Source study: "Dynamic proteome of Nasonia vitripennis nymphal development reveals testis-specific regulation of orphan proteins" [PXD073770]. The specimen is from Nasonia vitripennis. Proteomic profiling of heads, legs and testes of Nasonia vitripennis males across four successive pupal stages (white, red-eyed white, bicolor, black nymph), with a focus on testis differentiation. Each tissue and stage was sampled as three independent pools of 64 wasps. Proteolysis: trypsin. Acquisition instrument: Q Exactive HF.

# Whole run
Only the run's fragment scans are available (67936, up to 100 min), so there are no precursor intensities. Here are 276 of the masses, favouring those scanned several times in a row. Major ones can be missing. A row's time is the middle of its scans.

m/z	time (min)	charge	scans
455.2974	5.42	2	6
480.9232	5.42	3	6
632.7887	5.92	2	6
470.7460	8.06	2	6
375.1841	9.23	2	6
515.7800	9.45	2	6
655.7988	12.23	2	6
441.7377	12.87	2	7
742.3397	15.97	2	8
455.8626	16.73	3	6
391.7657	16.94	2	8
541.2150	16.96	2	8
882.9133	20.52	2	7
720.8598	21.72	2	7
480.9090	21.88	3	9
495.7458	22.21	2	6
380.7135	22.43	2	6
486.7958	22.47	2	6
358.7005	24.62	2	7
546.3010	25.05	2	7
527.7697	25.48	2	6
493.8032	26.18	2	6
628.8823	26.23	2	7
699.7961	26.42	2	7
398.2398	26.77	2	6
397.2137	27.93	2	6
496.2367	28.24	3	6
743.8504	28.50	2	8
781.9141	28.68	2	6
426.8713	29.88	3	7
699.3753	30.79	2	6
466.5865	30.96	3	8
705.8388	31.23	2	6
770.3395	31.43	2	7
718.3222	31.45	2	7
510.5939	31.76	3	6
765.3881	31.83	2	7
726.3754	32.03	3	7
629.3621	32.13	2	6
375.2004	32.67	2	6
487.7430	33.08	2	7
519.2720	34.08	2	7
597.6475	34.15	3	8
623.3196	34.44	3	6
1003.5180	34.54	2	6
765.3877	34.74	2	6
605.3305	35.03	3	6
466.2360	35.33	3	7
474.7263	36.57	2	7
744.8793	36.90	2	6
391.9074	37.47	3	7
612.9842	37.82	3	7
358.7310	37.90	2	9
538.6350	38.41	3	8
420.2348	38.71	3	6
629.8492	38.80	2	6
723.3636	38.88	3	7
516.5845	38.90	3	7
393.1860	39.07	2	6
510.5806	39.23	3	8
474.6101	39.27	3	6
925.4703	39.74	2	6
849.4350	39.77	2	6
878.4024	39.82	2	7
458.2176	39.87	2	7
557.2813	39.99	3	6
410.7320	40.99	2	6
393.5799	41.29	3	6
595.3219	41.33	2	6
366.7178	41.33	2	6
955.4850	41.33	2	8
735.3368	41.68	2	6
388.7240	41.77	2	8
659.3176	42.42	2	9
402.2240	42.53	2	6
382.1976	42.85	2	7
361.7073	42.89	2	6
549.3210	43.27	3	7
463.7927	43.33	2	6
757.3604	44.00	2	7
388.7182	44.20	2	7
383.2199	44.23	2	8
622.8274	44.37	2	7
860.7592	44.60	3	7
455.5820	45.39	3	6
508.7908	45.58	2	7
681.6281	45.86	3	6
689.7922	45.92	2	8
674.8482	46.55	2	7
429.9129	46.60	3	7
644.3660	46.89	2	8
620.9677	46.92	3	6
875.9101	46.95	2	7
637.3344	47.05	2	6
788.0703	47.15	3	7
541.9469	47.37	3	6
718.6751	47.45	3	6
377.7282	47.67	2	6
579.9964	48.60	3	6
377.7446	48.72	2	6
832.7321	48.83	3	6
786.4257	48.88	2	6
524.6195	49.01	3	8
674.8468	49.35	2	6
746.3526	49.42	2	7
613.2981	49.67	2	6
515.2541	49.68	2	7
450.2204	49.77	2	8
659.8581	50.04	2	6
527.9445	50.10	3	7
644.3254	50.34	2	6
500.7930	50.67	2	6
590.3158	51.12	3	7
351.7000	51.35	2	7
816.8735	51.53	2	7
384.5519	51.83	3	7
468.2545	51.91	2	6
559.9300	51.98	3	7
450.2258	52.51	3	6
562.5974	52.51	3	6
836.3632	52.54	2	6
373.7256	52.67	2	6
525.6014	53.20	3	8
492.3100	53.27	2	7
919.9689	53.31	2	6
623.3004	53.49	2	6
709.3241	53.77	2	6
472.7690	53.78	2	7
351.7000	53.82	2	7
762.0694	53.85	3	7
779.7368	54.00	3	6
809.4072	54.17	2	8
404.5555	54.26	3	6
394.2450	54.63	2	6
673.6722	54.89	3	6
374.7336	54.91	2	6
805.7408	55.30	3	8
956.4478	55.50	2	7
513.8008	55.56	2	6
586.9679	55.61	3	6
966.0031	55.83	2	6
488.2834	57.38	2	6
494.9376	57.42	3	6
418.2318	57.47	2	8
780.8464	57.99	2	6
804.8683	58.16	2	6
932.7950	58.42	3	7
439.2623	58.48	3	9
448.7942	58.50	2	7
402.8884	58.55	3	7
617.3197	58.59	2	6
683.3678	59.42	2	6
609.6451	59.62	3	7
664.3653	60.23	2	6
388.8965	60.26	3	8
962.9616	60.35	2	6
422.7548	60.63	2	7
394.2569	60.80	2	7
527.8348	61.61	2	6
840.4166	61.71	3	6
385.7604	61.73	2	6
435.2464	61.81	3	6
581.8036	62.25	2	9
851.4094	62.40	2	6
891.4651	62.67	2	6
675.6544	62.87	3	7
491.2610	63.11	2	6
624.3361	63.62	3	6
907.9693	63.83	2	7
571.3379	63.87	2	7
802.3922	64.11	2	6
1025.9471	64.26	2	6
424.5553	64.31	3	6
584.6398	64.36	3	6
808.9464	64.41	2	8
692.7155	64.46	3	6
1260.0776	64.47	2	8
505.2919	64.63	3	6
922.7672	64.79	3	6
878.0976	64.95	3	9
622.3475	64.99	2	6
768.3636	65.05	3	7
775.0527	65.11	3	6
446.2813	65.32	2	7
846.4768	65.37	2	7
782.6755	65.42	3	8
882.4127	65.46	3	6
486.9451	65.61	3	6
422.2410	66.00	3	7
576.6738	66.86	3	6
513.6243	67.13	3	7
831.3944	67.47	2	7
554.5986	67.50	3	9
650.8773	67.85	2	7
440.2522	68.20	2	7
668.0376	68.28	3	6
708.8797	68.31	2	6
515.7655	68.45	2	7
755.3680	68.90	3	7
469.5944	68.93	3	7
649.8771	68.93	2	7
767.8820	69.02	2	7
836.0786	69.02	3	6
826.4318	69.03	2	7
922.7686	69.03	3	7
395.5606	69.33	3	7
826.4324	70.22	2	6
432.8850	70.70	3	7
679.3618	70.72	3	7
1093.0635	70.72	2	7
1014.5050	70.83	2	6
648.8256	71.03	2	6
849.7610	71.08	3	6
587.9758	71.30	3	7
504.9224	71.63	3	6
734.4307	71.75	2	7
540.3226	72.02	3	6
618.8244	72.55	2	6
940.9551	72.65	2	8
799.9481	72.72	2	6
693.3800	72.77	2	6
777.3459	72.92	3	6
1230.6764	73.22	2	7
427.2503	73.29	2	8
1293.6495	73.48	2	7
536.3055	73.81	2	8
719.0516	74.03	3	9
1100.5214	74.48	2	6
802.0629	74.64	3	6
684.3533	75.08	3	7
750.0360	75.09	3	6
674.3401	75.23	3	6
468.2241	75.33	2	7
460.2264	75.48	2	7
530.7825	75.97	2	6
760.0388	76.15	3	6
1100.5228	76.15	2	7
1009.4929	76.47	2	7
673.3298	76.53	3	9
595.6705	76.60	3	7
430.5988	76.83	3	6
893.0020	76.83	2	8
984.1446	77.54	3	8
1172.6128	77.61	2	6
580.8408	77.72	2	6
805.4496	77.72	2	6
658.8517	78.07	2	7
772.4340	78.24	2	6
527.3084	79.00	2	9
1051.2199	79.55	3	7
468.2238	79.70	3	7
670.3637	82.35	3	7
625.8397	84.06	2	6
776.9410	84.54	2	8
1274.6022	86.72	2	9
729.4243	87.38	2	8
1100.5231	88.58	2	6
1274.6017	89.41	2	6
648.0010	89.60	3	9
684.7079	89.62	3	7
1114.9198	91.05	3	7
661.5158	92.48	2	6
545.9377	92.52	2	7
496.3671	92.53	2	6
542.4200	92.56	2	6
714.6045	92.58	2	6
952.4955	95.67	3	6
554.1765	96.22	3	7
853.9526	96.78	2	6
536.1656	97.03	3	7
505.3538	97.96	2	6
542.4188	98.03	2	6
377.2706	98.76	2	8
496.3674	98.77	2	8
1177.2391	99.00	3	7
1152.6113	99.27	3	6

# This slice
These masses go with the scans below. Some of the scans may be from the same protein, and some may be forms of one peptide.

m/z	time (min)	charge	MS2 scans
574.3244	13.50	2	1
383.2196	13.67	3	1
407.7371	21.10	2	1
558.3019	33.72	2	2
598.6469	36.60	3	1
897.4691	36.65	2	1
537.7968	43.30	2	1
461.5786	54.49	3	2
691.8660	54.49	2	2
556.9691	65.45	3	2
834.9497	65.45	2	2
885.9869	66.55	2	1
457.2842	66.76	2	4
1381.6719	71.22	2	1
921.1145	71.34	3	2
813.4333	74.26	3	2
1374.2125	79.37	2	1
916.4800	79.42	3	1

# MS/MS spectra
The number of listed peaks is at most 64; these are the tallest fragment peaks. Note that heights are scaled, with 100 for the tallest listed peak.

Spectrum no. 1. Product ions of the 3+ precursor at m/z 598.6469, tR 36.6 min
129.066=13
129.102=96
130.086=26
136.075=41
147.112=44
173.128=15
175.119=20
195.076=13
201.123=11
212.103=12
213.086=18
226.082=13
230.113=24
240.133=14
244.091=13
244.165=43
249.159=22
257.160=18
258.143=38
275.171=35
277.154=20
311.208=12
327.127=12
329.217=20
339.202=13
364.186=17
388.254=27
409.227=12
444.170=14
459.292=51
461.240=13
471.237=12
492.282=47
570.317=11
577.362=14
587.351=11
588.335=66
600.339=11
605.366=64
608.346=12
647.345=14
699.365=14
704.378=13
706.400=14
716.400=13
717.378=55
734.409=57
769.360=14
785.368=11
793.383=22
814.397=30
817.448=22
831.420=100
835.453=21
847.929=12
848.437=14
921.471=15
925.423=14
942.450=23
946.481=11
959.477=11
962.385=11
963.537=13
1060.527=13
ID: KSIYLETQNEEALQK
Match probability: 0.99
From: Titin (A0A7M7QQV0)
Identified fragments: y7+ 831.420, y1-H2O+ 129.102, y5+ 588.335, b5+ 605.366, b6+ 734.409, y6+ 717.378, y4+ 459.292, b4+ 492.282, y1+ 147.112, imm. Y 136.075, y2-NH3+ 258.143, y2+ 275.171, y7-NH3+ 814.397, y3+ 388.254, y1-NH3+ 130.086, internal-TQ 230.113, y8-NH3+ 942.450, b7-H2O+ 817.448, internal-IY-CO 249.159, b7+ 835.453, b3+ 329.217, internal-IY 277.154, y2-H2O+ 257.160, internal-SIY 364.186, internal-SI-CO 173.128, internal-NEEA 444.170, y6-H2O+ 699.365, internal-NE-H2O 226.082, internal-NE 244.091, b6-H2O+ 716.400, y9+ 1060.527, b3-H2O+ 311.208, y8-H2O++ 471.237, b7-H2O++ 409.227, internal-TQ-H2O 212.103, b8-NH3+ 946.481, internal-SI 201.123, b5-H2O+ 587.351, y8+ 959.477

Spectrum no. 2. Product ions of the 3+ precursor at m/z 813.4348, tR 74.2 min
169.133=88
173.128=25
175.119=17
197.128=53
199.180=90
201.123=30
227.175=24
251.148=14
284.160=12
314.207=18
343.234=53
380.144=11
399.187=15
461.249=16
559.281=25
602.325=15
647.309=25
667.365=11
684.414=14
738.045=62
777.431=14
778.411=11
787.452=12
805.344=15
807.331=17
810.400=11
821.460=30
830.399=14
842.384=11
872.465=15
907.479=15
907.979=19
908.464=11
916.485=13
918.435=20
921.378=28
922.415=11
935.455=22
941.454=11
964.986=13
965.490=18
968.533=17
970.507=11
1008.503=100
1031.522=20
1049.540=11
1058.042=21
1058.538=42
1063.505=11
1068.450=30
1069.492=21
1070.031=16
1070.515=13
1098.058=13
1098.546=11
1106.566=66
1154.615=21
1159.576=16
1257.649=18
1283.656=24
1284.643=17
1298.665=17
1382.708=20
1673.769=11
ID: LIPVSDATMKVEWFHNNLPVK
Match probability: 0.99
From: Titin (A0A7M7QQV0)
Identified fragments: y17++ 1008.503, a2+ 199.180, y19++ 1106.566, y19+++ 738.045, y3+ 343.234, y18++ M+1 1058.538, y7+ 821.460, b2+ 227.175, y10+ 1283.656, y18++ 1058.042, y9+ 1154.615, y11+ 1382.708, y15++ M+1 907.979, y16++ M+1 965.490, y8+ 968.533, internal-PVSD 399.187, y15++ 907.479, y6+ 684.414, y19-NH3++ 1098.058, y16++ 964.986, internal-PVS 284.160, y18-NH3++ 1049.540

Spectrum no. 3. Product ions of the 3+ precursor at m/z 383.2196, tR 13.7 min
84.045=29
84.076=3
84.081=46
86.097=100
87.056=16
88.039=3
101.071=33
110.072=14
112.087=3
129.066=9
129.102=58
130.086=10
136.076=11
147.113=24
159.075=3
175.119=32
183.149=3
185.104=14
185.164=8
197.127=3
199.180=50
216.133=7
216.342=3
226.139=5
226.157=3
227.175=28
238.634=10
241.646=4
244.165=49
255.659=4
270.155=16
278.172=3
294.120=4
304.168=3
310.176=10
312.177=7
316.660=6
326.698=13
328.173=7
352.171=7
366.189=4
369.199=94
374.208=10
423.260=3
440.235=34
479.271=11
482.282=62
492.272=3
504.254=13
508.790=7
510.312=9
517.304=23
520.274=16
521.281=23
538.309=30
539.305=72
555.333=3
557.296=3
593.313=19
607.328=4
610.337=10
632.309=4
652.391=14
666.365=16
ID: NGRPIQIGHR
Match probability: 0.99
From: Titin (A0A7M7QQV0)
Identified fragments: imm. L/I 86.097, y3+ 369.199, y4+ 482.282, imm. Q 101.071, y1+ 175.119, b5+ 538.309, imm. Q-NH3 84.045, y9++ 517.304, b5-NH3+ 521.281, y5-NH3+ 593.313, b6+ 666.365, a1+ 87.056, y3++ 185.104, imm. H 110.072, y5+ 610.337, a5+ 510.312, y3-NH3+ 352.171, y9-NH3++ 508.790, y2+ 312.177, b3+ 328.173, y4++ 241.646, imm. R-NH3 112.087

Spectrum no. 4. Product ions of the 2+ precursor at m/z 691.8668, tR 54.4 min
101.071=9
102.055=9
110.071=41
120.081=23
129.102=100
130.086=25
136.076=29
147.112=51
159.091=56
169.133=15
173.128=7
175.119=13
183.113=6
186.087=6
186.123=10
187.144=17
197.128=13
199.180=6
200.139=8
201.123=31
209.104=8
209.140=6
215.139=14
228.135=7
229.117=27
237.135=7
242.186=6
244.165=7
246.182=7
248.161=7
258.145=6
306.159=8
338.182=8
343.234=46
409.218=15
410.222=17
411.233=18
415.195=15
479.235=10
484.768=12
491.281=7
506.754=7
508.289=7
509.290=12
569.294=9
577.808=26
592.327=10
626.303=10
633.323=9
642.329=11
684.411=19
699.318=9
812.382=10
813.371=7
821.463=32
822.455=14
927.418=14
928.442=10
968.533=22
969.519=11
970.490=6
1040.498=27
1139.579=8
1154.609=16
Compared with scan 2, the neutral mass is about 1055.56 Da lighter. Recurring here: scan 2's y3+, y6+, y7+, y8+ and y9+.
ID: VEWFHNNLPVK
Match probability: 0.99
From: Titin (A0A7M7QQV0)
Identified fragments: y1-H2O+ 129.102, imm. W 159.091, y1+ 147.112, y3+ 343.234, imm. H 110.071, y7+ 821.463, a2+ 201.123, b2+ 229.117, b8+ 1040.498, y9++ 577.808, y1-NH3+ 130.086, imm. F 120.081, y8+ 968.533, y6+ 684.411, y7++ 411.233, y9+ 1154.609, b3+ 415.195, internal-PV-CO 169.133, b7+ 927.418, internal-PV 197.128, y8++ 484.768, y10++ 642.329, internal-HNNL 479.235, b5+ 699.318, y9-NH3++ 569.294, y10-H2O++ 633.323, imm. E 102.055, internal-NL-CO 200.139, b6+ 813.371, internal-NL 228.135, y2+ 246.182

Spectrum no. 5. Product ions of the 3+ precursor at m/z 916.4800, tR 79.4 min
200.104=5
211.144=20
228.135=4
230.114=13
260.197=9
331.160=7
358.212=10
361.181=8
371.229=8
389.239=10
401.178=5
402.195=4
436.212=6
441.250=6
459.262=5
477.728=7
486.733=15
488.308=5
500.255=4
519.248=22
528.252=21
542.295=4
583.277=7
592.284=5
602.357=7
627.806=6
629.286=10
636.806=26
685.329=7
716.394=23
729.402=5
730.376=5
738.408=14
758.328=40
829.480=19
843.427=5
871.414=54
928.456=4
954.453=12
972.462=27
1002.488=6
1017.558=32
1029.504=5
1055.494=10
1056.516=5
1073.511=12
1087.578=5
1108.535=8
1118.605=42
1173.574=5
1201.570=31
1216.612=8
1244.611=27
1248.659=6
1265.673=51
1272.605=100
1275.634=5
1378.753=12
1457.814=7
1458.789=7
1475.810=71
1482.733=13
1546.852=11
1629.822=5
ID: REDVEEITTQAPIFTTSLNNVEIK
Match probability: 0.90
From: Titin (A0A7M7QQV0)
Identified fragments: b11+ 1272.605, y13+ 1475.810, b7+ 871.414, y11+ 1265.673, y10+ 1118.605, b6+ 758.328, y9+ 1017.558, b10+ 1201.570, b22++ 1244.611, b8+ 972.462, b11++ 636.806, y6+ 716.394, b9-H2O++ 528.252, internal-PI 211.144, y7+ 829.480, b8++ 486.733, y13++ 738.408, b13+ 1482.733, internal-TQ 230.114, b9+ 1073.511, y12+ 1378.753, b8-H2O+ 954.453, y14+ 1546.852, y3+ 389.239, b9-H2O+ 1055.494, b5+ 629.286, internal-PIF 358.212, y2+ 260.197, y3-H2O+ 371.229, b8-H2O++ 477.728, y13-NH3+ 1458.789, b12++ 685.329, y5+ 602.357, internal-TTQ 331.160, y13-H2O+ 1457.814, b11-H2O++ 627.806, b7++ 436.212, y11-NH3+ 1248.659, y13-H2O++ 729.402, y4+ 488.308, b10-H2O++ 592.284, a10+ 1173.574, b14+ 1629.822, internal-QA 200.104, b3+ 401.178, internal-PIFT 459.262, internal-LN 228.135

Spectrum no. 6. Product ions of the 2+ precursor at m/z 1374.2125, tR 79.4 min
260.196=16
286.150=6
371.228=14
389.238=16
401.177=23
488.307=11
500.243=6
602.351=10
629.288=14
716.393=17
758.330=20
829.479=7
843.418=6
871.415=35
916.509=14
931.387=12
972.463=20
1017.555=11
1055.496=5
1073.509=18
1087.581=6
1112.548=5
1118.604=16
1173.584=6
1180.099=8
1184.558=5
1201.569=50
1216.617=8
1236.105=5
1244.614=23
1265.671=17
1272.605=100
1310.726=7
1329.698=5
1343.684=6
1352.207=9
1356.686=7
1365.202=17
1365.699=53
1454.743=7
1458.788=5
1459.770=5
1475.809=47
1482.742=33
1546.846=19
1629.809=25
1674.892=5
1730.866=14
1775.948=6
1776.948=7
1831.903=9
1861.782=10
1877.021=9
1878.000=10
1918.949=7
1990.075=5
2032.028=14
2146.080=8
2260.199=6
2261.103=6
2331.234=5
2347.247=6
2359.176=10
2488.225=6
The same neutral mass as scan 5, in a different charge state and at about the same time. The peaks in common include scan 5's y5+, y6+, y7+, y9+, y10+, y11+, y13+ and y14+.
ID: REDVEEITTQAPIFTTSLNNVEIK
Match probability: 0.99
From: Titin (A0A7M7QQV0)
Identified fragments: b11+ 1272.605, precursor-NH3++ 1365.699, b10+ 1201.569, y13+ 1475.809, b7+ 871.415, b13+ 1482.742, b14+ 1629.809, b3+ 401.177, b22++ 1244.614, b8+ 972.463, b6+ 758.330, y14+ 1546.846, b9+ 1073.509, y11+ 1265.671, precursor-H2O++ 1365.202, y6+ 716.393, y3+ 389.238, y2+ 260.196, y10+ 1118.604, b5+ 629.288, y8+ 916.509, b18+ 2032.028, b15+ 1730.866, y3-H2O+ 371.228, y9+ 1017.555, y4+ 488.307, b21+ 2359.176, y5+ 602.351, b16+ 1831.903, b21++ 1180.099, b19+ 2146.080, y16+ M+1 1776.948, a13+ 1454.743, y7+ 829.479, b17+ 1918.949, b22+ 2488.225, y21+ 2347.247, y16+ 1775.948, b2+ 286.150, b4+ 500.243, a7+ 843.418, y18+ 1990.075, b22-NH3++ 1236.105, b9-H2O+ 1055.496, y13-NH3+ 1458.788, y15+ 1674.892

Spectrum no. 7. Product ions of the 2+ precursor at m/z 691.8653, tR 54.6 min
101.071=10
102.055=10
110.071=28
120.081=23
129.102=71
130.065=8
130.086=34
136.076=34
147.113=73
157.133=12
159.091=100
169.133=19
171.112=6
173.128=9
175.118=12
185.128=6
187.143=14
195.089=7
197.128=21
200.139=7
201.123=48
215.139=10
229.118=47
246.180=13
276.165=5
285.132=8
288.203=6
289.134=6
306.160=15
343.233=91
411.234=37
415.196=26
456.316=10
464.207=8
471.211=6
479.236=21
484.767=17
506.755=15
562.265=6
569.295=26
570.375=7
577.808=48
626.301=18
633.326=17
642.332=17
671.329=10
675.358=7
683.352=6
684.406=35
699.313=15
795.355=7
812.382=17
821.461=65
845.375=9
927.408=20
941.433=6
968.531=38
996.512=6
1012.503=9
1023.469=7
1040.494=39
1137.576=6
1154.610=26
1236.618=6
Same precursor as scan 4 and at about the same time. Shared peaks include that scan's y6+, y7+, y7++, y8+, y8++, y9+, y9++ and y10++.
ID: VEWFHNNLPVK
Match probability: 0.99
From: Titin (A0A7M7QQV0)
Identified fragments: imm. W 159.091, y3+ 343.233, y1+ 147.113, y1-H2O+ 129.102, y7+ 821.461, a2+ 201.123, y9++ 577.808, b2+ 229.118, b8+ 1040.494, y8+ 968.531, y7++ 411.234, y6+ 684.406, y1-NH3+ 130.086, imm. H 110.071, y9-NH3++ 569.295, b3+ 415.196, y9+ 1154.610, imm. F 120.081, internal-HNNL 479.236, internal-PV 197.128, b7+ 927.408, internal-PV-CO 169.133, y10++ 642.332, y10-H2O++ 633.326, y8++ 484.767, y2+ 246.180, y4+ 456.316, imm. E 102.055, a8+ 1012.503, internal-FH 285.132, b7++ 464.207, b6-H2O+ 795.355, b8-NH3+ 1023.469, internal-WFH 471.211, b10+ 1236.618, y9-NH3+ 1137.576, precursor-NH3++ 683.352, b4+ 562.265

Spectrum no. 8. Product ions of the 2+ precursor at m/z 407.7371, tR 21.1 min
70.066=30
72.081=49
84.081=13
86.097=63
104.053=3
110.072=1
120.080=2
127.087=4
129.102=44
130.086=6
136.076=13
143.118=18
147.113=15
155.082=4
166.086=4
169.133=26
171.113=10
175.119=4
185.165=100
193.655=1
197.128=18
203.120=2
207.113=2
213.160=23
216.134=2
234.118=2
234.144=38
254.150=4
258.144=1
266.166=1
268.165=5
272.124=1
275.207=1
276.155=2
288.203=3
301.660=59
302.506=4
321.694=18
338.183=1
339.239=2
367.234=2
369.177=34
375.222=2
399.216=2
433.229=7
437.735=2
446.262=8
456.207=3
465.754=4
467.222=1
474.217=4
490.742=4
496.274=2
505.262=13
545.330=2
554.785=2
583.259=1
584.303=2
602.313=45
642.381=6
ID: VIPVGDSK
Match probability: 0.45
Close rivals: anything else (0.55)
From: Titin (A0A7M7QQV0), if the peptide is right
Identified fragments: a2+ 185.165, imm. L/I 86.097, y6++ 301.660, imm. V 72.081, y6+ 602.313, y1-H2O+ 129.102, y2+ 234.144, internal-PVGD 369.177, imm. P 70.066, internal-PV-CO 169.133, b2+ 213.160, internal-PV 197.128, y1+ 147.113, y5+ 505.262, imm. K-NH3 84.081, y1-NH3+ 130.086, internal-PVG 254.150, internal-PVGDS 456.207, y2-H2O+ 216.134, y6-H2O+ 584.303, internal-IPVG 367.234, internal-VGD 272.124

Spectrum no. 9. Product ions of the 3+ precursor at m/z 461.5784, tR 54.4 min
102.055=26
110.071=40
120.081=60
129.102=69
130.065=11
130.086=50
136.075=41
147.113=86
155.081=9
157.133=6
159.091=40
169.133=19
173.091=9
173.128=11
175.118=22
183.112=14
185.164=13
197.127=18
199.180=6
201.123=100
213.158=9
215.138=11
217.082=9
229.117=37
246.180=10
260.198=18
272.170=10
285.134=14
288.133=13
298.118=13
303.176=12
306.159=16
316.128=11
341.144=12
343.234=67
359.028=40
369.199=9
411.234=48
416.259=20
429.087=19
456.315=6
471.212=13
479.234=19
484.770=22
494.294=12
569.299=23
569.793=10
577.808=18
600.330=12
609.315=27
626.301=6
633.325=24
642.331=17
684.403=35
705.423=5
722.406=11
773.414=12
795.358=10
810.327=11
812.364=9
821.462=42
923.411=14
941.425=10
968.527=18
The same neutral mass as scan 7, in a different charge state and at about the same time. Recurring here: scan 7's y4+, y6+, y7+, y7++, y8+, y8++, y9++ and y10++.
ID: VEWFHNNLPVK
Match probability: 0.99
From: Titin (A0A7M7QQV0)
Identified fragments: a2+ 201.123, y1+ 147.113, y1-H2O+ 129.102, y3+ 343.234, imm. F 120.081, y1-NH3+ 130.086, y7++ 411.234, y7+ 821.462, imm. W 159.091, imm. H 110.071, b2+ 229.117, y6+ 684.403, imm. E 102.055, y10-H2O++ 633.325, y9-NH3++ 569.299, y8++ 484.770, internal-HNNL 479.234, internal-PV-CO 169.133, y9++ 577.808, y8+ 968.527, internal-PV 197.127, y10++ 642.331, internal-FH 285.134, internal-WFH 471.212, internal-EW-H2O 298.118, internal-EW-CO 288.133, internal-EW 316.128, y2+ 246.180, b6-H2O+ 795.358, y4+ 456.315

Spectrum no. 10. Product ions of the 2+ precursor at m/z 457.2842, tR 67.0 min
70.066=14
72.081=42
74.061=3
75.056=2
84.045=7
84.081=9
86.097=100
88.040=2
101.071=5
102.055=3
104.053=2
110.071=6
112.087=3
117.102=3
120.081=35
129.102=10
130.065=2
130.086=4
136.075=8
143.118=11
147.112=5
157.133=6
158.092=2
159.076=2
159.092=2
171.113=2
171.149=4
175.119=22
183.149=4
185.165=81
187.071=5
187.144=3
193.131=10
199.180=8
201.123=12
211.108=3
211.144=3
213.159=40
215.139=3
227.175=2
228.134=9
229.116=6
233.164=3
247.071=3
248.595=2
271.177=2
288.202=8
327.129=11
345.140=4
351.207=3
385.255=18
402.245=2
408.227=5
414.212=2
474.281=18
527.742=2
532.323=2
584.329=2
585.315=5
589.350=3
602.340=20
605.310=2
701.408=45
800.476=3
ID: LVVQWLR
Match probability: 0.99
From: Titin (A0A7M7QQV0)
Identified fragments: imm. L/I 86.097, a2+ 185.165, y5+ 701.408, imm. V 72.081, b2+ 213.159, y1+ 175.119, y4+ 602.340, y3+ 474.281, internal-VQ 228.134, y2+ 288.202, imm. Q-NH3 84.045, imm. Q 101.071, y4-NH3+ 585.315, y6+ 800.476, imm. R-NH3 112.087, y5++ 351.207, y1-NH3+ 158.092, internal-VQW 414.212, imm. W 159.092, y2-NH3+ 271.177, y4-H2O+ 584.329

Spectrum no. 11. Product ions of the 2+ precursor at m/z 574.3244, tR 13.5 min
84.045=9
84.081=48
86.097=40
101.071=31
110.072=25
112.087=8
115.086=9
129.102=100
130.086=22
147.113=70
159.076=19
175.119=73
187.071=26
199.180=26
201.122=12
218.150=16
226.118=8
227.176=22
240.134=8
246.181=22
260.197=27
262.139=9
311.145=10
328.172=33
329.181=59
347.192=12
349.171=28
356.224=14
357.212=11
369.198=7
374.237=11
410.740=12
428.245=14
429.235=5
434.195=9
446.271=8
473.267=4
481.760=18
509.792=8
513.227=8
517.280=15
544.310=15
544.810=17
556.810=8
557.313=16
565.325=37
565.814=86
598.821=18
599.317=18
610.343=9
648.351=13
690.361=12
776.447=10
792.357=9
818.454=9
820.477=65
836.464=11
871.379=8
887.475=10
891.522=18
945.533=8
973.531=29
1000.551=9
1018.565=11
Same neutral mass as scan 3, at another charge and at about the same time. The peaks in common include scan 3's b3+, y1+, y3+ and y5+.
ID: NGRPIQIGHR
Match probability: 0.99
From: Titin (A0A7M7QQV0)
Identified fragments: precursor-NH3++ 565.814, y1+ 175.119, y7+ 820.477, imm. L/I 86.097, precursor-H2O++ 565.325, b3+ 328.172, imm. Q 101.071, b9+ 973.531, imm. H 110.072, b6-H2O+ 648.351, y7++ 410.740, b8+ 836.464, b3-NH3+ 311.145, b8-H2O+ 818.454, imm. Q-NH3 84.045, y5+ 610.343, a9+ 945.533, imm. R-NH3 112.087, y3+ 369.198

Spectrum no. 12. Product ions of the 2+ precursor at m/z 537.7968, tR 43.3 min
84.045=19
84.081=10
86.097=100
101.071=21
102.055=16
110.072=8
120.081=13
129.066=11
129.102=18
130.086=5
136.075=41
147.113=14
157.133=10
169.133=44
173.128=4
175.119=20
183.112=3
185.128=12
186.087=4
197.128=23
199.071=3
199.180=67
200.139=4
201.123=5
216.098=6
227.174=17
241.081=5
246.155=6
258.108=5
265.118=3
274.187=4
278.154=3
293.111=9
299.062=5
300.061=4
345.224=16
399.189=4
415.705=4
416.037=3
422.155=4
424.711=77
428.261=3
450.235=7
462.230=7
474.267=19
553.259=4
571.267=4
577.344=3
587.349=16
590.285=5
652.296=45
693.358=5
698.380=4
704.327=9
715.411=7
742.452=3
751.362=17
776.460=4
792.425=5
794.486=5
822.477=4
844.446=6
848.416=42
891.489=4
ID: LIPVSDATMK
Match probability: 0.99
From: Titin (A0A7M7QQV0)
Identified fragments: imm. L/I 86.097, y8++ 424.711, a2+ 199.180, y6+ 652.296, internal-PV-CO 169.133, y8+ 848.416, internal-PV 197.128, y1-H2O+ 129.102, b2+ 227.174, y7+ 751.362, y1+ 147.113, imm. K-NH3 84.081, y4+ 450.235, y1-NH3+ 130.086, y8-H2O++ 415.705, internal-PVSD 399.189, internal-PVSDAT 571.267, y2+ 278.154
Likely also present: QVRPLLSLNQSEAR (3+), giving y1+ 175.119, y2+ 246.155, y4+ 462.230, y5+ 590.285, y6+ 704.327, b7+ 794.486

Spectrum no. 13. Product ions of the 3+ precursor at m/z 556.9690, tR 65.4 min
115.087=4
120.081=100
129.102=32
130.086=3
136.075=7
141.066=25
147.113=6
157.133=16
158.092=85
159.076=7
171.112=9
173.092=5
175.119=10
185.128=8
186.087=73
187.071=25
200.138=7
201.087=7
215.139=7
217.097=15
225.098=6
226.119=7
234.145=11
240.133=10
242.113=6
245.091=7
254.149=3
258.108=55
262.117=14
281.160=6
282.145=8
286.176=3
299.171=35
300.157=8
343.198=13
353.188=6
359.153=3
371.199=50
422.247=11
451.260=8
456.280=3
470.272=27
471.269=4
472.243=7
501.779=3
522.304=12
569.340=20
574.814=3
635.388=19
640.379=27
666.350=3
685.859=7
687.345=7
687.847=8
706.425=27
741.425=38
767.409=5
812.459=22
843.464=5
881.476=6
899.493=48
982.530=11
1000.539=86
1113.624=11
ID: NAIGEAITSATAVVHSK
Match probability: 0.99
From: Titin (A0A7M7QQV0)
Identified fragments: y10+ 1000.539, a2+ 158.092, b2+ 186.087, internal-GEA 258.108, y3+ 371.199, y9+ 899.493, y7+ 741.425, b3+ 299.171, y1-H2O+ 129.102, y6+ 640.379, y4+ 470.272, internal-GE 187.071, internal-SA-H2O 141.066, y8+ 812.459, y5+ 569.340, internal-AI-CO 157.133, internal-ATAV 343.198, y2+ 234.145, y11+ 1113.624, y10-H2O+ 982.530, internal-IG 171.112, internal-IGE 300.157, b3-NH3+ 282.145, internal-AI 185.128, internal-EA 201.087, internal-SA 159.076, internal-IT 215.139, y9-H2O+ 881.476, b3-H2O+ 281.160, y1+ 147.113, internal-HS 225.098, internal-AT 173.092, internal-AIT 286.176, y1-NH3+ 130.086

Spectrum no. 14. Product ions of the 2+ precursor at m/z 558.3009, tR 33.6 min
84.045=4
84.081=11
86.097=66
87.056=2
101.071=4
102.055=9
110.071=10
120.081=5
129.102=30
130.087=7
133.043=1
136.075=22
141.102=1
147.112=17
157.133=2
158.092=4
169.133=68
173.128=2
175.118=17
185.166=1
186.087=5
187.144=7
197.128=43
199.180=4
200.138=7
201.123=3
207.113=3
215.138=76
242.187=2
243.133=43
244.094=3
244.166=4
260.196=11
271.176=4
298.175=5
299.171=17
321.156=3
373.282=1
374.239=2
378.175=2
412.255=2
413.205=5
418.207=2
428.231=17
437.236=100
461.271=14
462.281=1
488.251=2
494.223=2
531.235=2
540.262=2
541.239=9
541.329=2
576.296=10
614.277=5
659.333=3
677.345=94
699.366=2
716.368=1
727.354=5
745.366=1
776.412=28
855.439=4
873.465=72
ID: LEPVTDSNLK
Match probability: 0.99
From: Titin (A0A7M7QQV0)
Identified fragments: y8++ 437.236, y6+ 677.345, a2+ 215.138, y8+ 873.465, internal-PV-CO 169.133, imm. L/I 86.097, b2+ 243.133, internal-PV 197.128, y1-H2O+ 129.102, y7+ 776.412, y1+ 147.112, y8-H2O++ 428.231, y4+ 461.271, imm. K-NH3 84.081, y2+ 260.196, y5+ 576.296, imm. E 102.055, y1-NH3+ 130.087, internal-PVTD 413.205, internal-PVTDSN 614.277, internal-PVT 298.175, imm. E-H2O 84.045, y6-H2O+ 659.333, internal-VT 201.123, imm. N 87.056, y3+ 374.239, y2-H2O+ 242.187, internal-VT-CO 173.128

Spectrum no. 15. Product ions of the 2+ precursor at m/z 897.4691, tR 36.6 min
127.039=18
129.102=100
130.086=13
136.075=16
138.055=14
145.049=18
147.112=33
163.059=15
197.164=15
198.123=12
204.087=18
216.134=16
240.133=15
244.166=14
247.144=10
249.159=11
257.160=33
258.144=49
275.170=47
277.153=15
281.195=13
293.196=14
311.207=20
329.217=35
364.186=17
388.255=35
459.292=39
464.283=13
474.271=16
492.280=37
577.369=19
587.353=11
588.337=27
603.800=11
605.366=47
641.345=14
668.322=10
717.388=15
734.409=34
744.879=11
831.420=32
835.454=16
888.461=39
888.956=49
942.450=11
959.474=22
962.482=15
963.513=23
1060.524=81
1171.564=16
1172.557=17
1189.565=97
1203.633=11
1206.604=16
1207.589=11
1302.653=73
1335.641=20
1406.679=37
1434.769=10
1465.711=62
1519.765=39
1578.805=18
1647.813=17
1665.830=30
The same neutral mass as scan 1, in a different charge state and at about the same time. The peaks in common include that scan's y1+, y2+, y3+, y4+, y5+, y7+, y8+ and y9+.
ID: KSIYLETQNEEALQK
Match probability: 0.99
From: Titin (A0A7M7QQV0)
Identified fragments: y1-H2O+ 129.102, y10+ 1189.565, y9+ 1060.524, y11+ 1302.653, y12+ 1465.711, precursor-NH3++ 888.956, y2-NH3+ 258.144, y2+ 275.170, b5+ 605.366, precursor-H2O++ 888.461, y4+ 459.292, b13+ 1519.765, b12+ 1406.679, b4+ 492.280, y3+ 388.255, b3+ 329.217, b6+ 734.409, y1+ 147.112, y2-H2O+ 257.160, y7+ 831.420, y14+ 1665.830, y5+ 588.337, b8+ 963.513, y8+ 959.474, b3-H2O+ 311.207, b11+ 1335.641, a5+ 577.369, y13+ 1578.805, y10-H2O+ M+1 1172.557, internal-SIY 364.186, b14+ 1647.813, b2+ 216.134, b10+ 1206.604, y10-H2O+ 1171.564, imm. Y 136.075, b4-H2O+ 474.271, b7+ 835.454, internal-IY 277.153, y1-NH3+ 130.086, a4+ 464.283, b2-H2O+ 198.123, y8-NH3+ 942.450, b5-H2O+ 587.353, internal-IY-CO 249.159, b10++ 603.800, b11++ 668.322

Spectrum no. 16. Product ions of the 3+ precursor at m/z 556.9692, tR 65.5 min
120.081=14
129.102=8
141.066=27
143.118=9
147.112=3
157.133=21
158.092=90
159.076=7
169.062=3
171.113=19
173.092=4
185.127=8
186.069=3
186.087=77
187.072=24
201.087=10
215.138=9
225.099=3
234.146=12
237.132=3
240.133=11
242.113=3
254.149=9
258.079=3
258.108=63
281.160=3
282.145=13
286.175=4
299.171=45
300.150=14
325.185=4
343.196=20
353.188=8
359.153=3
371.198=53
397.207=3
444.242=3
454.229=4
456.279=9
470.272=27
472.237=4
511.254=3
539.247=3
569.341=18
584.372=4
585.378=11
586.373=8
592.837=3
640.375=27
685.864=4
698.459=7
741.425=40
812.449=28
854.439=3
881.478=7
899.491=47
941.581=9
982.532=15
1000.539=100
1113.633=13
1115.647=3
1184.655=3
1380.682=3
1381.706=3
The same precursor as scan 13 and at about the same time. Recurring here: that scan's y4+, y5+, y6+, y7+, y8+, y9+, y10+ and y11+.
ID: NAIGEAITSATAVVHSK
Match probability: 0.99
From: Titin (A0A7M7QQV0)
Identified fragments: y10+ 1000.539, a2+ 158.092, b2+ 186.087, internal-GEA 258.108, y3+ 371.198, y9+ 899.491, b3+ 299.171, y7+ 741.425, y8+ 812.449, y6+ 640.375, internal-SA-H2O 141.066, y4+ 470.272, internal-GE 187.072, internal-AI-CO 157.133, internal-ATAV 343.196, internal-IG 171.113, y5+ 569.341, y10-H2O+ 982.532, y11+ 1113.633, b3-NH3+ 282.145, y2+ 234.146, internal-EA 201.087, internal-IT 215.138, internal-IG-CO 143.118, y1-H2O+ 129.102, y3-H2O+ 353.188, internal-AI 185.127, y9-H2O+ 881.478, internal-SA 159.076, y14++ 685.864, internal-AIT 286.175, internal-AT 173.092, y12+ 1184.655, b3-H2O+ 281.160, y1+ 147.112, y12++ 592.837, b6-NH3+ 539.247, internal-HS 225.099, internal-VH 237.132, b2-NH3+ 169.062

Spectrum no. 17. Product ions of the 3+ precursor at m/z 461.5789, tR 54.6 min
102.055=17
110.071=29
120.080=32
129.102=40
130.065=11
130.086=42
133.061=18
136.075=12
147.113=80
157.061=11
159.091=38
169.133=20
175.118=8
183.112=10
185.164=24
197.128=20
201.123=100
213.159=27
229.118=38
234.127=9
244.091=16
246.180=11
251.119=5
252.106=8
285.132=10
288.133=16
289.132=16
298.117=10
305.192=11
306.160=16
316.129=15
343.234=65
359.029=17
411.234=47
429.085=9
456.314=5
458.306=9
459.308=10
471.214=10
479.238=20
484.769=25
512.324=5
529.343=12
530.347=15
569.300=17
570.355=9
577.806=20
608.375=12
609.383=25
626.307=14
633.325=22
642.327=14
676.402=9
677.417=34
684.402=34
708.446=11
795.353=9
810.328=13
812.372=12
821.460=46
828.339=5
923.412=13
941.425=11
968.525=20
The same neutral mass as scan 7, at another charge and at about the same time. Shared peaks include scan 7's y4+, y6+, y7+, y7++, y8+, y8++, y9++ and y10++.
ID: VEWFHNNLPVK
Match probability: 0.99
From: Titin (A0A7M7QQV0)
Identified fragments: a2+ 201.123, y1+ 147.113, y3+ 343.234, y7++ 411.234, y7+ 821.460, y1-NH3+ 130.086, y1-H2O+ 129.102, b2+ 229.118, imm. W 159.091, y6+ 684.402, imm. F 120.080, imm. H 110.071, y8++ 484.769, y10-H2O++ 633.325, internal-PV-CO 169.133, y9++ 577.806, internal-PV 197.128, internal-HNNL 479.238, y8+ 968.525, imm. E 102.055, y9-NH3++ 569.300, internal-EW-CO 288.133, internal-EW 316.129, y10++ 642.327, y2+ 246.180, internal-WFH 471.214, internal-EW-H2O 298.117, internal-FH 285.132, y5+ 570.355, b6-H2O+ 795.353, internal-HN 252.106, y4+ 456.314

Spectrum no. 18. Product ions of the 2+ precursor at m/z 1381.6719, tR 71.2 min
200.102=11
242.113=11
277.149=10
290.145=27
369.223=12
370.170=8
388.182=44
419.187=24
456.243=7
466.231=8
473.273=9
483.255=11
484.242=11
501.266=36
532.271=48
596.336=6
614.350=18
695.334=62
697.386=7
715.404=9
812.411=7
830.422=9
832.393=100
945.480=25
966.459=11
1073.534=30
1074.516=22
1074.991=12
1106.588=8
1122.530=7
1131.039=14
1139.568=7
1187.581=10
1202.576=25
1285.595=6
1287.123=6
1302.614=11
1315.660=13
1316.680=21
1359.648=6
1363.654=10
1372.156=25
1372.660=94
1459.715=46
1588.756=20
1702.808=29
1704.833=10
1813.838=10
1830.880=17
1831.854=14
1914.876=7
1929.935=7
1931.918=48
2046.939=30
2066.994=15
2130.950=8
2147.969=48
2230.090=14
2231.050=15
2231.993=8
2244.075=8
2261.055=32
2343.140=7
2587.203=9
ID: STAQILTDTQNESGLEQIHYLEDR at M+1
Match probability: 0.99
From: Titin (A0A7M7QQV0)
Identified fragments: y6+ 832.393, precursor-H2O++ M+1 1372.660, y5+ 695.334, y16+ 1931.918, y4+ 532.271, y18+ 2147.969, y12+ 1459.715, b4+ 388.182, b5+ 501.266, y19+ 2261.055, y8+ 1073.534, y17+ 2046.939, y14+ 1702.808, y2+ 290.145, y7+ 945.480, y9+ 1202.576, precursor-H2O++ 1372.156, y3+ 419.187, y13+ 1588.756, b6+ 614.350, b19+ 2066.994, y19++ 1131.039, y10+ 1315.660, internal-AQ 200.102, b3-H2O+ 242.113, b12+ 1302.614, b5-H2O+ 483.255, y16++ 966.459, b5-NH3+ 484.242, y20++ 1187.581, y15-NH3+ 1813.838, a5+ 473.273, b23+ 2587.203, b8+ 830.422, b7+ 715.404, y18-NH3+ 2130.950, b4-H2O+ 370.170, b7-H2O+ 697.386, y16-NH3+ 1914.876, y19-NH3++ 1122.530, b21+ 2343.140, b8-H2O+ 812.411, b18+ 1929.935, y22++ 1287.123, b6-H2O+ 596.336, b12-NH3+ 1285.595

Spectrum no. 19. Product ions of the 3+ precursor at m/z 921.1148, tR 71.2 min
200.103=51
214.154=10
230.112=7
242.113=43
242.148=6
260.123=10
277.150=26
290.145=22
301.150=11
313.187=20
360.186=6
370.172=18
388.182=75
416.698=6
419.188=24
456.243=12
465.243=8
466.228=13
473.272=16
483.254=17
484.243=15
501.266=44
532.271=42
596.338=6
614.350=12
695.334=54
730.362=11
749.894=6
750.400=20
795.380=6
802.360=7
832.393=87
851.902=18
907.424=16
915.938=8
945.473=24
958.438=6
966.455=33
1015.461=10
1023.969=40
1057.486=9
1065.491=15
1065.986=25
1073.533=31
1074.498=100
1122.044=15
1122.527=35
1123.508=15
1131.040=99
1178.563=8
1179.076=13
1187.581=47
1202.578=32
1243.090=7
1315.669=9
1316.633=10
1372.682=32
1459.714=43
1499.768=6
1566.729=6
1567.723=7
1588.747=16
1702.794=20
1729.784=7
ID: STAQILTDTQNESGLEQIHYLEDR
Match probability: 0.99
From: Titin (A0A7M7QQV0)
Identified fragments: y18++ 1074.498, y19++ 1131.040, y6+ 832.393, b4+ 388.182, y5+ 695.334, internal-AQ 200.103, y20++ 1187.581, b5+ 501.266, y12+ 1459.714, b3-H2O+ 242.113, y4+ 532.271, y17++ 1023.969, y19-NH3++ 1122.527, y16++ 966.455, y9+ 1202.578, y11+ 1372.682, y8+ 1073.533, y18-NH3++ 1065.986, y7+ 945.473, y3+ 419.188, y2+ 290.145, y14+ 1702.794, internal-AQI 313.187, y14++ 851.902, b4-H2O+ 370.172, b5-H2O+ 483.254, a5+ 473.272, y15-NH3++ 907.424, y13+ 1588.747, y18-H2O++ 1065.491, b5-NH3+ 484.243, b6+ 614.350, y12++ 730.362, internal-TAQ 301.150, b3+ 260.123, internal-QI-CO 214.154, y17-NH3++ 1015.461, y10+ 1315.669, y15++ 915.938, y20-H2O++ 1178.563, y21-NH3++ 1243.090, internal-TQ 230.112, b6-H2O+ 596.338, a4+ 360.186, internal-QI 242.148, y6++ 416.698

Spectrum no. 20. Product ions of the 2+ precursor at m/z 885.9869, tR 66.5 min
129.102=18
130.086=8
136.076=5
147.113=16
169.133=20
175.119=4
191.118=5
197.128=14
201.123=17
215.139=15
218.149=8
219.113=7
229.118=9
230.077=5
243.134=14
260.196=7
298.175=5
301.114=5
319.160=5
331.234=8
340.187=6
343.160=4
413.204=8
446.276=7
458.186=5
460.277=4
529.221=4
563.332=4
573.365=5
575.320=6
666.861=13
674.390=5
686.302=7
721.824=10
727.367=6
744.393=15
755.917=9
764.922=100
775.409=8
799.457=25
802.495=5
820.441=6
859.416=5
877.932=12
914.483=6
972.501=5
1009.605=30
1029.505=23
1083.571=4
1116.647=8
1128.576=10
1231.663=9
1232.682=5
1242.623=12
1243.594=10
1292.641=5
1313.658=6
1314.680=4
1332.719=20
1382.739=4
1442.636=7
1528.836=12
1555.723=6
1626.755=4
Relative to scan 14, the neutral mass is about 655.37 Da heavier. The peaks in common include that scan's b2+, y1+ and y2+. Shifted by that mass, divided by the ion's charge: scan 14's y4+ to 1116.647 (y9+ here), y5+ to 1231.663 (y10+ here), y6+ to 1332.719 (y11+ here), y8+ to 1528.836 (y13+ here), y8++ to 764.922 (y13++ here).
ID: LEPVTDSNLKVEWLK
Match probability: 0.99
From: Titin (A0A7M7QQV0)
Identified fragments: y13++ 764.922, y11+ 1332.719, internal-PV-CO 169.133, y1-H2O+ 129.102, internal-VT 201.123, y1+ 147.113, a2+ 215.139, b2+ 243.134, internal-PV 197.128, y11++ 666.861, y13+ 1528.836, y10+ 1231.663, y13-H2O++ 755.917, y1-NH3+ 130.086, internal-PVTD 413.204, y9+ 1116.647, y2+ 260.196, y3+ 446.276, y4+ 575.320, y14-H2O++ 820.441, b3+ 340.187, internal-PVT 298.175, y5+ 674.390
Likely also present: DLNDANVDDPELEAIK (2+), giving b2+ 229.118, y3+ 331.234, b3+ 343.160, b4+ 458.186, y4+ 460.277, y5+ 573.365, y7+ 799.457, y8+ 914.483, y9+ 1029.505, y10+ 1128.576, y11+ 1242.623, y12+ 1313.658

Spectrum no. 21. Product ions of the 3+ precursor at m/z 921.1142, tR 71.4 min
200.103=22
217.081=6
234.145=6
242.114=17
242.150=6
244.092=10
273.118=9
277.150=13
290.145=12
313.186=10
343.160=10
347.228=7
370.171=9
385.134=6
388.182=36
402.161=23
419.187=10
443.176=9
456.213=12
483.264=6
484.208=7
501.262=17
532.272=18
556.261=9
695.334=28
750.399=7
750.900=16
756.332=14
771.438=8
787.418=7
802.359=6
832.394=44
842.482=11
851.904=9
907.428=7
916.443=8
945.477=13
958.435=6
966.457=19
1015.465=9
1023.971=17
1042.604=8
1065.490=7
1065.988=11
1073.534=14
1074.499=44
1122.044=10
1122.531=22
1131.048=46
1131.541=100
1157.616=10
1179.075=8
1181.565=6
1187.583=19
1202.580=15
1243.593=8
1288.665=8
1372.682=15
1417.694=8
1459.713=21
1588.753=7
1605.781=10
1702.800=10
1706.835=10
The same precursor as scan 19 and at about the same time. The peaks in common include scan 19's y12+, y13+, y14+, y14++, y16++, y17++, y18++ and y20++.
ID: STAQILTDTQNESGLEQIHYLEDR
Match probability: 0.99
From: Titin (A0A7M7QQV0)
Identified fragments: y18++ 1074.499, y6+ 832.394, b4+ 388.182, y5+ 695.334, y3-NH3+ 402.161, internal-AQ 200.103, y19-NH3++ 1122.531, y12+ 1459.713, y20++ 1187.583, y16++ 966.457, y4+ 532.272, y17++ 1023.971, b3-H2O+ 242.114, b5+ 501.262, y11+ 1372.682, y9+ 1202.580, y8+ 1073.534, y7+ 945.477, y2+ 290.145, y18-NH3++ 1065.988, internal-NE 244.092, y3+ 419.187, internal-AQI 313.186, y14+ 1702.800, y2-NH3+ 273.118, b4-H2O+ 370.171, y17-NH3++ 1015.465, y14++ 851.904, y20-NH3++ 1179.075, y13+ 1588.753, y15-NH3++ 907.428, y18-H2O++ 1065.490, internal-TD 217.081, internal-QI 242.150

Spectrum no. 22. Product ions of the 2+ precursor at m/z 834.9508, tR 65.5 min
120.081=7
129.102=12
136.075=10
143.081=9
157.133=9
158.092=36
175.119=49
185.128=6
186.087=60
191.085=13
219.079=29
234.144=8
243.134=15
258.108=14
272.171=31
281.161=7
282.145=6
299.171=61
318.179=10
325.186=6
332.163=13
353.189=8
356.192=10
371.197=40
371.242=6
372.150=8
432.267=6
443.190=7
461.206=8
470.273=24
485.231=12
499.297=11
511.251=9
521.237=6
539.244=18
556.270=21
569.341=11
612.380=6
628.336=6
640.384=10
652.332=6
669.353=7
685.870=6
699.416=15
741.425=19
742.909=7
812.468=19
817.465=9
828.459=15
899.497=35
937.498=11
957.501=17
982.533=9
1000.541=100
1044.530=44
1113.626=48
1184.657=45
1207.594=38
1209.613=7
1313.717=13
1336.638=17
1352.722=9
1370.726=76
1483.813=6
The same neutral mass as scan 16, in a different charge state and at about the same time. Shared peaks include scan 16's y6+, y7+, y8+, y9+, y10+, y11+, y12+ and y14++.
ID: NAIGEAITSATAVVHSK
Match probability: 0.99
From: Titin (A0A7M7QQV0)
Identified fragments: y10+ 1000.541, y14+ 1370.726, b3+ 299.171, b2+ 186.087, y11+ 1113.626, y12+ 1184.657, y3+ 371.197, a2+ 158.092, y9+ 899.497, y4+ 470.273, b6+ 556.270, y8+ 812.468, y7+ 741.425, b6-NH3+ 539.244, internal-GEA 258.108, y13+ 1313.717, y1-H2O+ 129.102, b5+ 485.231, y5+ 569.341, y6+ 640.384, b4+ 356.192, y10-H2O+ 982.533, internal-AI-CO 157.133, y14-H2O+ 1352.722, y3-H2O+ 353.189, y2+ 234.144, b7+ 669.353, b3-H2O+ 281.161, y15+ 1483.813, y14++ 685.870, b7-NH3+ 652.332, b3-NH3+ 282.145, internal-AI 185.128
Likely also present: SMLEYSEESIQVPR (2+), giving y1+ 175.119, b2+ 219.079, y2+ 272.171, b3+ 332.163, y3+ 371.242, b4+ 461.206, y4+ 499.297, y5+ 612.380, y6+ 699.416, y7+ 828.459, y8+ 957.501, y9+ 1044.530, y10+ 1207.594, y11+ 1336.638

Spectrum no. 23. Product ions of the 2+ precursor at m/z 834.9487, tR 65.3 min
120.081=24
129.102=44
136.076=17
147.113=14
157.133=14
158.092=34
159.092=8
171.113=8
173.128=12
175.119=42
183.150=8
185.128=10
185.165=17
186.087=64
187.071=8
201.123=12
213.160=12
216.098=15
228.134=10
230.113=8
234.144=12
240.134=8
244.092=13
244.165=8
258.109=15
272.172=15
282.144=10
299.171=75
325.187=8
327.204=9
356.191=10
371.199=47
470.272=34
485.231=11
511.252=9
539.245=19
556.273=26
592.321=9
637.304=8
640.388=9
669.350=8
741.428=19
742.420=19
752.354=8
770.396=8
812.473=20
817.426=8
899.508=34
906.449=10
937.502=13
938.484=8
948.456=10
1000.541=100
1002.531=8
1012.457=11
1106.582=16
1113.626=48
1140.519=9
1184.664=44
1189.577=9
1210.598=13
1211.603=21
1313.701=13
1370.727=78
Same neutral mass as scan 13, at another charge and at about the same time. Recurring here: scan 13's y3+, y4+, y6+, y7+, y8+, y9+, y10+ and y11+.
ID: NAIGEAITSATAVVHSK
Match probability: 0.99
From: Titin (A0A7M7QQV0)
Identified fragments: y10+ 1000.541, y14+ 1370.727, b3+ 299.171, b2+ 186.087, y11+ 1113.626, y3+ 371.199, y12+ 1184.664, y1-H2O+ 129.102, y9+ 899.508, y4+ 470.272, a2+ 158.092, b6+ 556.273, y8+ 812.473, y7+ 741.428, b6-NH3+ 539.245, y15++ 742.420, internal-GEA 258.109, internal-AI-CO 157.133, y1+ 147.113, y13+ 1313.701, y2+ 234.144, b5+ 485.231, b3-NH3+ 282.144, internal-AI 185.128, b4+ 356.191, y6+ 640.388, b8+ 770.396, internal-GE 187.071, b7+ 669.350, internal-IG 171.113

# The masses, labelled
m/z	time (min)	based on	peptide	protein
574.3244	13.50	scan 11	NGRPIQIGHR	Titin (A0A7M7QQV0)
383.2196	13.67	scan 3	NGRPIQIGHR	Titin (A0A7M7QQV0)
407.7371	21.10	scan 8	VIPVGDSK (only a guess)	Titin (A0A7M7QQV0), if the peptide is right
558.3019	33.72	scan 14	LEPVTDSNLK	Titin (A0A7M7QQV0)
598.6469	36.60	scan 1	KSIYLETQNEEALQK	Titin (A0A7M7QQV0)
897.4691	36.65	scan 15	KSIYLETQNEEALQK	Titin (A0A7M7QQV0)
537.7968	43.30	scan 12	LIPVSDATMK	Titin (A0A7M7QQV0)
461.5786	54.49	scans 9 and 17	VEWFHNNLPVK	Titin (A0A7M7QQV0)
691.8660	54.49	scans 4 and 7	VEWFHNNLPVK	Titin (A0A7M7QQV0)
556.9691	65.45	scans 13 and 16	NAIGEAITSATAVVHSK	Titin (A0A7M7QQV0)
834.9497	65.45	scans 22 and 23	NAIGEAITSATAVVHSK	Titin (A0A7M7QQV0)
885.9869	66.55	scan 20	LEPVTDSNLKVEWLK	Titin (A0A7M7QQV0)
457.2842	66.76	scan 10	LVVQWLR	Titin (A0A7M7QQV0)
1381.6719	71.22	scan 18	STAQILTDTQNESGLEQIHYLEDR at M+1	Titin (A0A7M7QQV0)
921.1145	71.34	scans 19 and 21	STAQILTDTQNESGLEQIHYLEDR	Titin (A0A7M7QQV0)
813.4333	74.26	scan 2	LIPVSDATMKVEWFHNNLPVK	Titin (A0A7M7QQV0)
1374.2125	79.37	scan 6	REDVEEITTQAPIFTTSLNNVEIK	Titin (A0A7M7QQV0)
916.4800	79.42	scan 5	REDVEEITTQAPIFTTSLNNVEIK	Titin (A0A7M7QQV0)

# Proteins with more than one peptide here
- Scans 1, 2, 3, 4, 5, 6, 7, 9, 10, 11, 12, 13, 14, 15, 16, 17, 18, 19, 20, 21, 22 and 23: 11 peptides of Titin (A0A7M7QQV0). These scans cover residues 1438-1462, 1508-1531, 1537-1560, 1571-1591, 1626-1657 and 1712-1718 of its 20151 residues. Scan 8 may belong here too.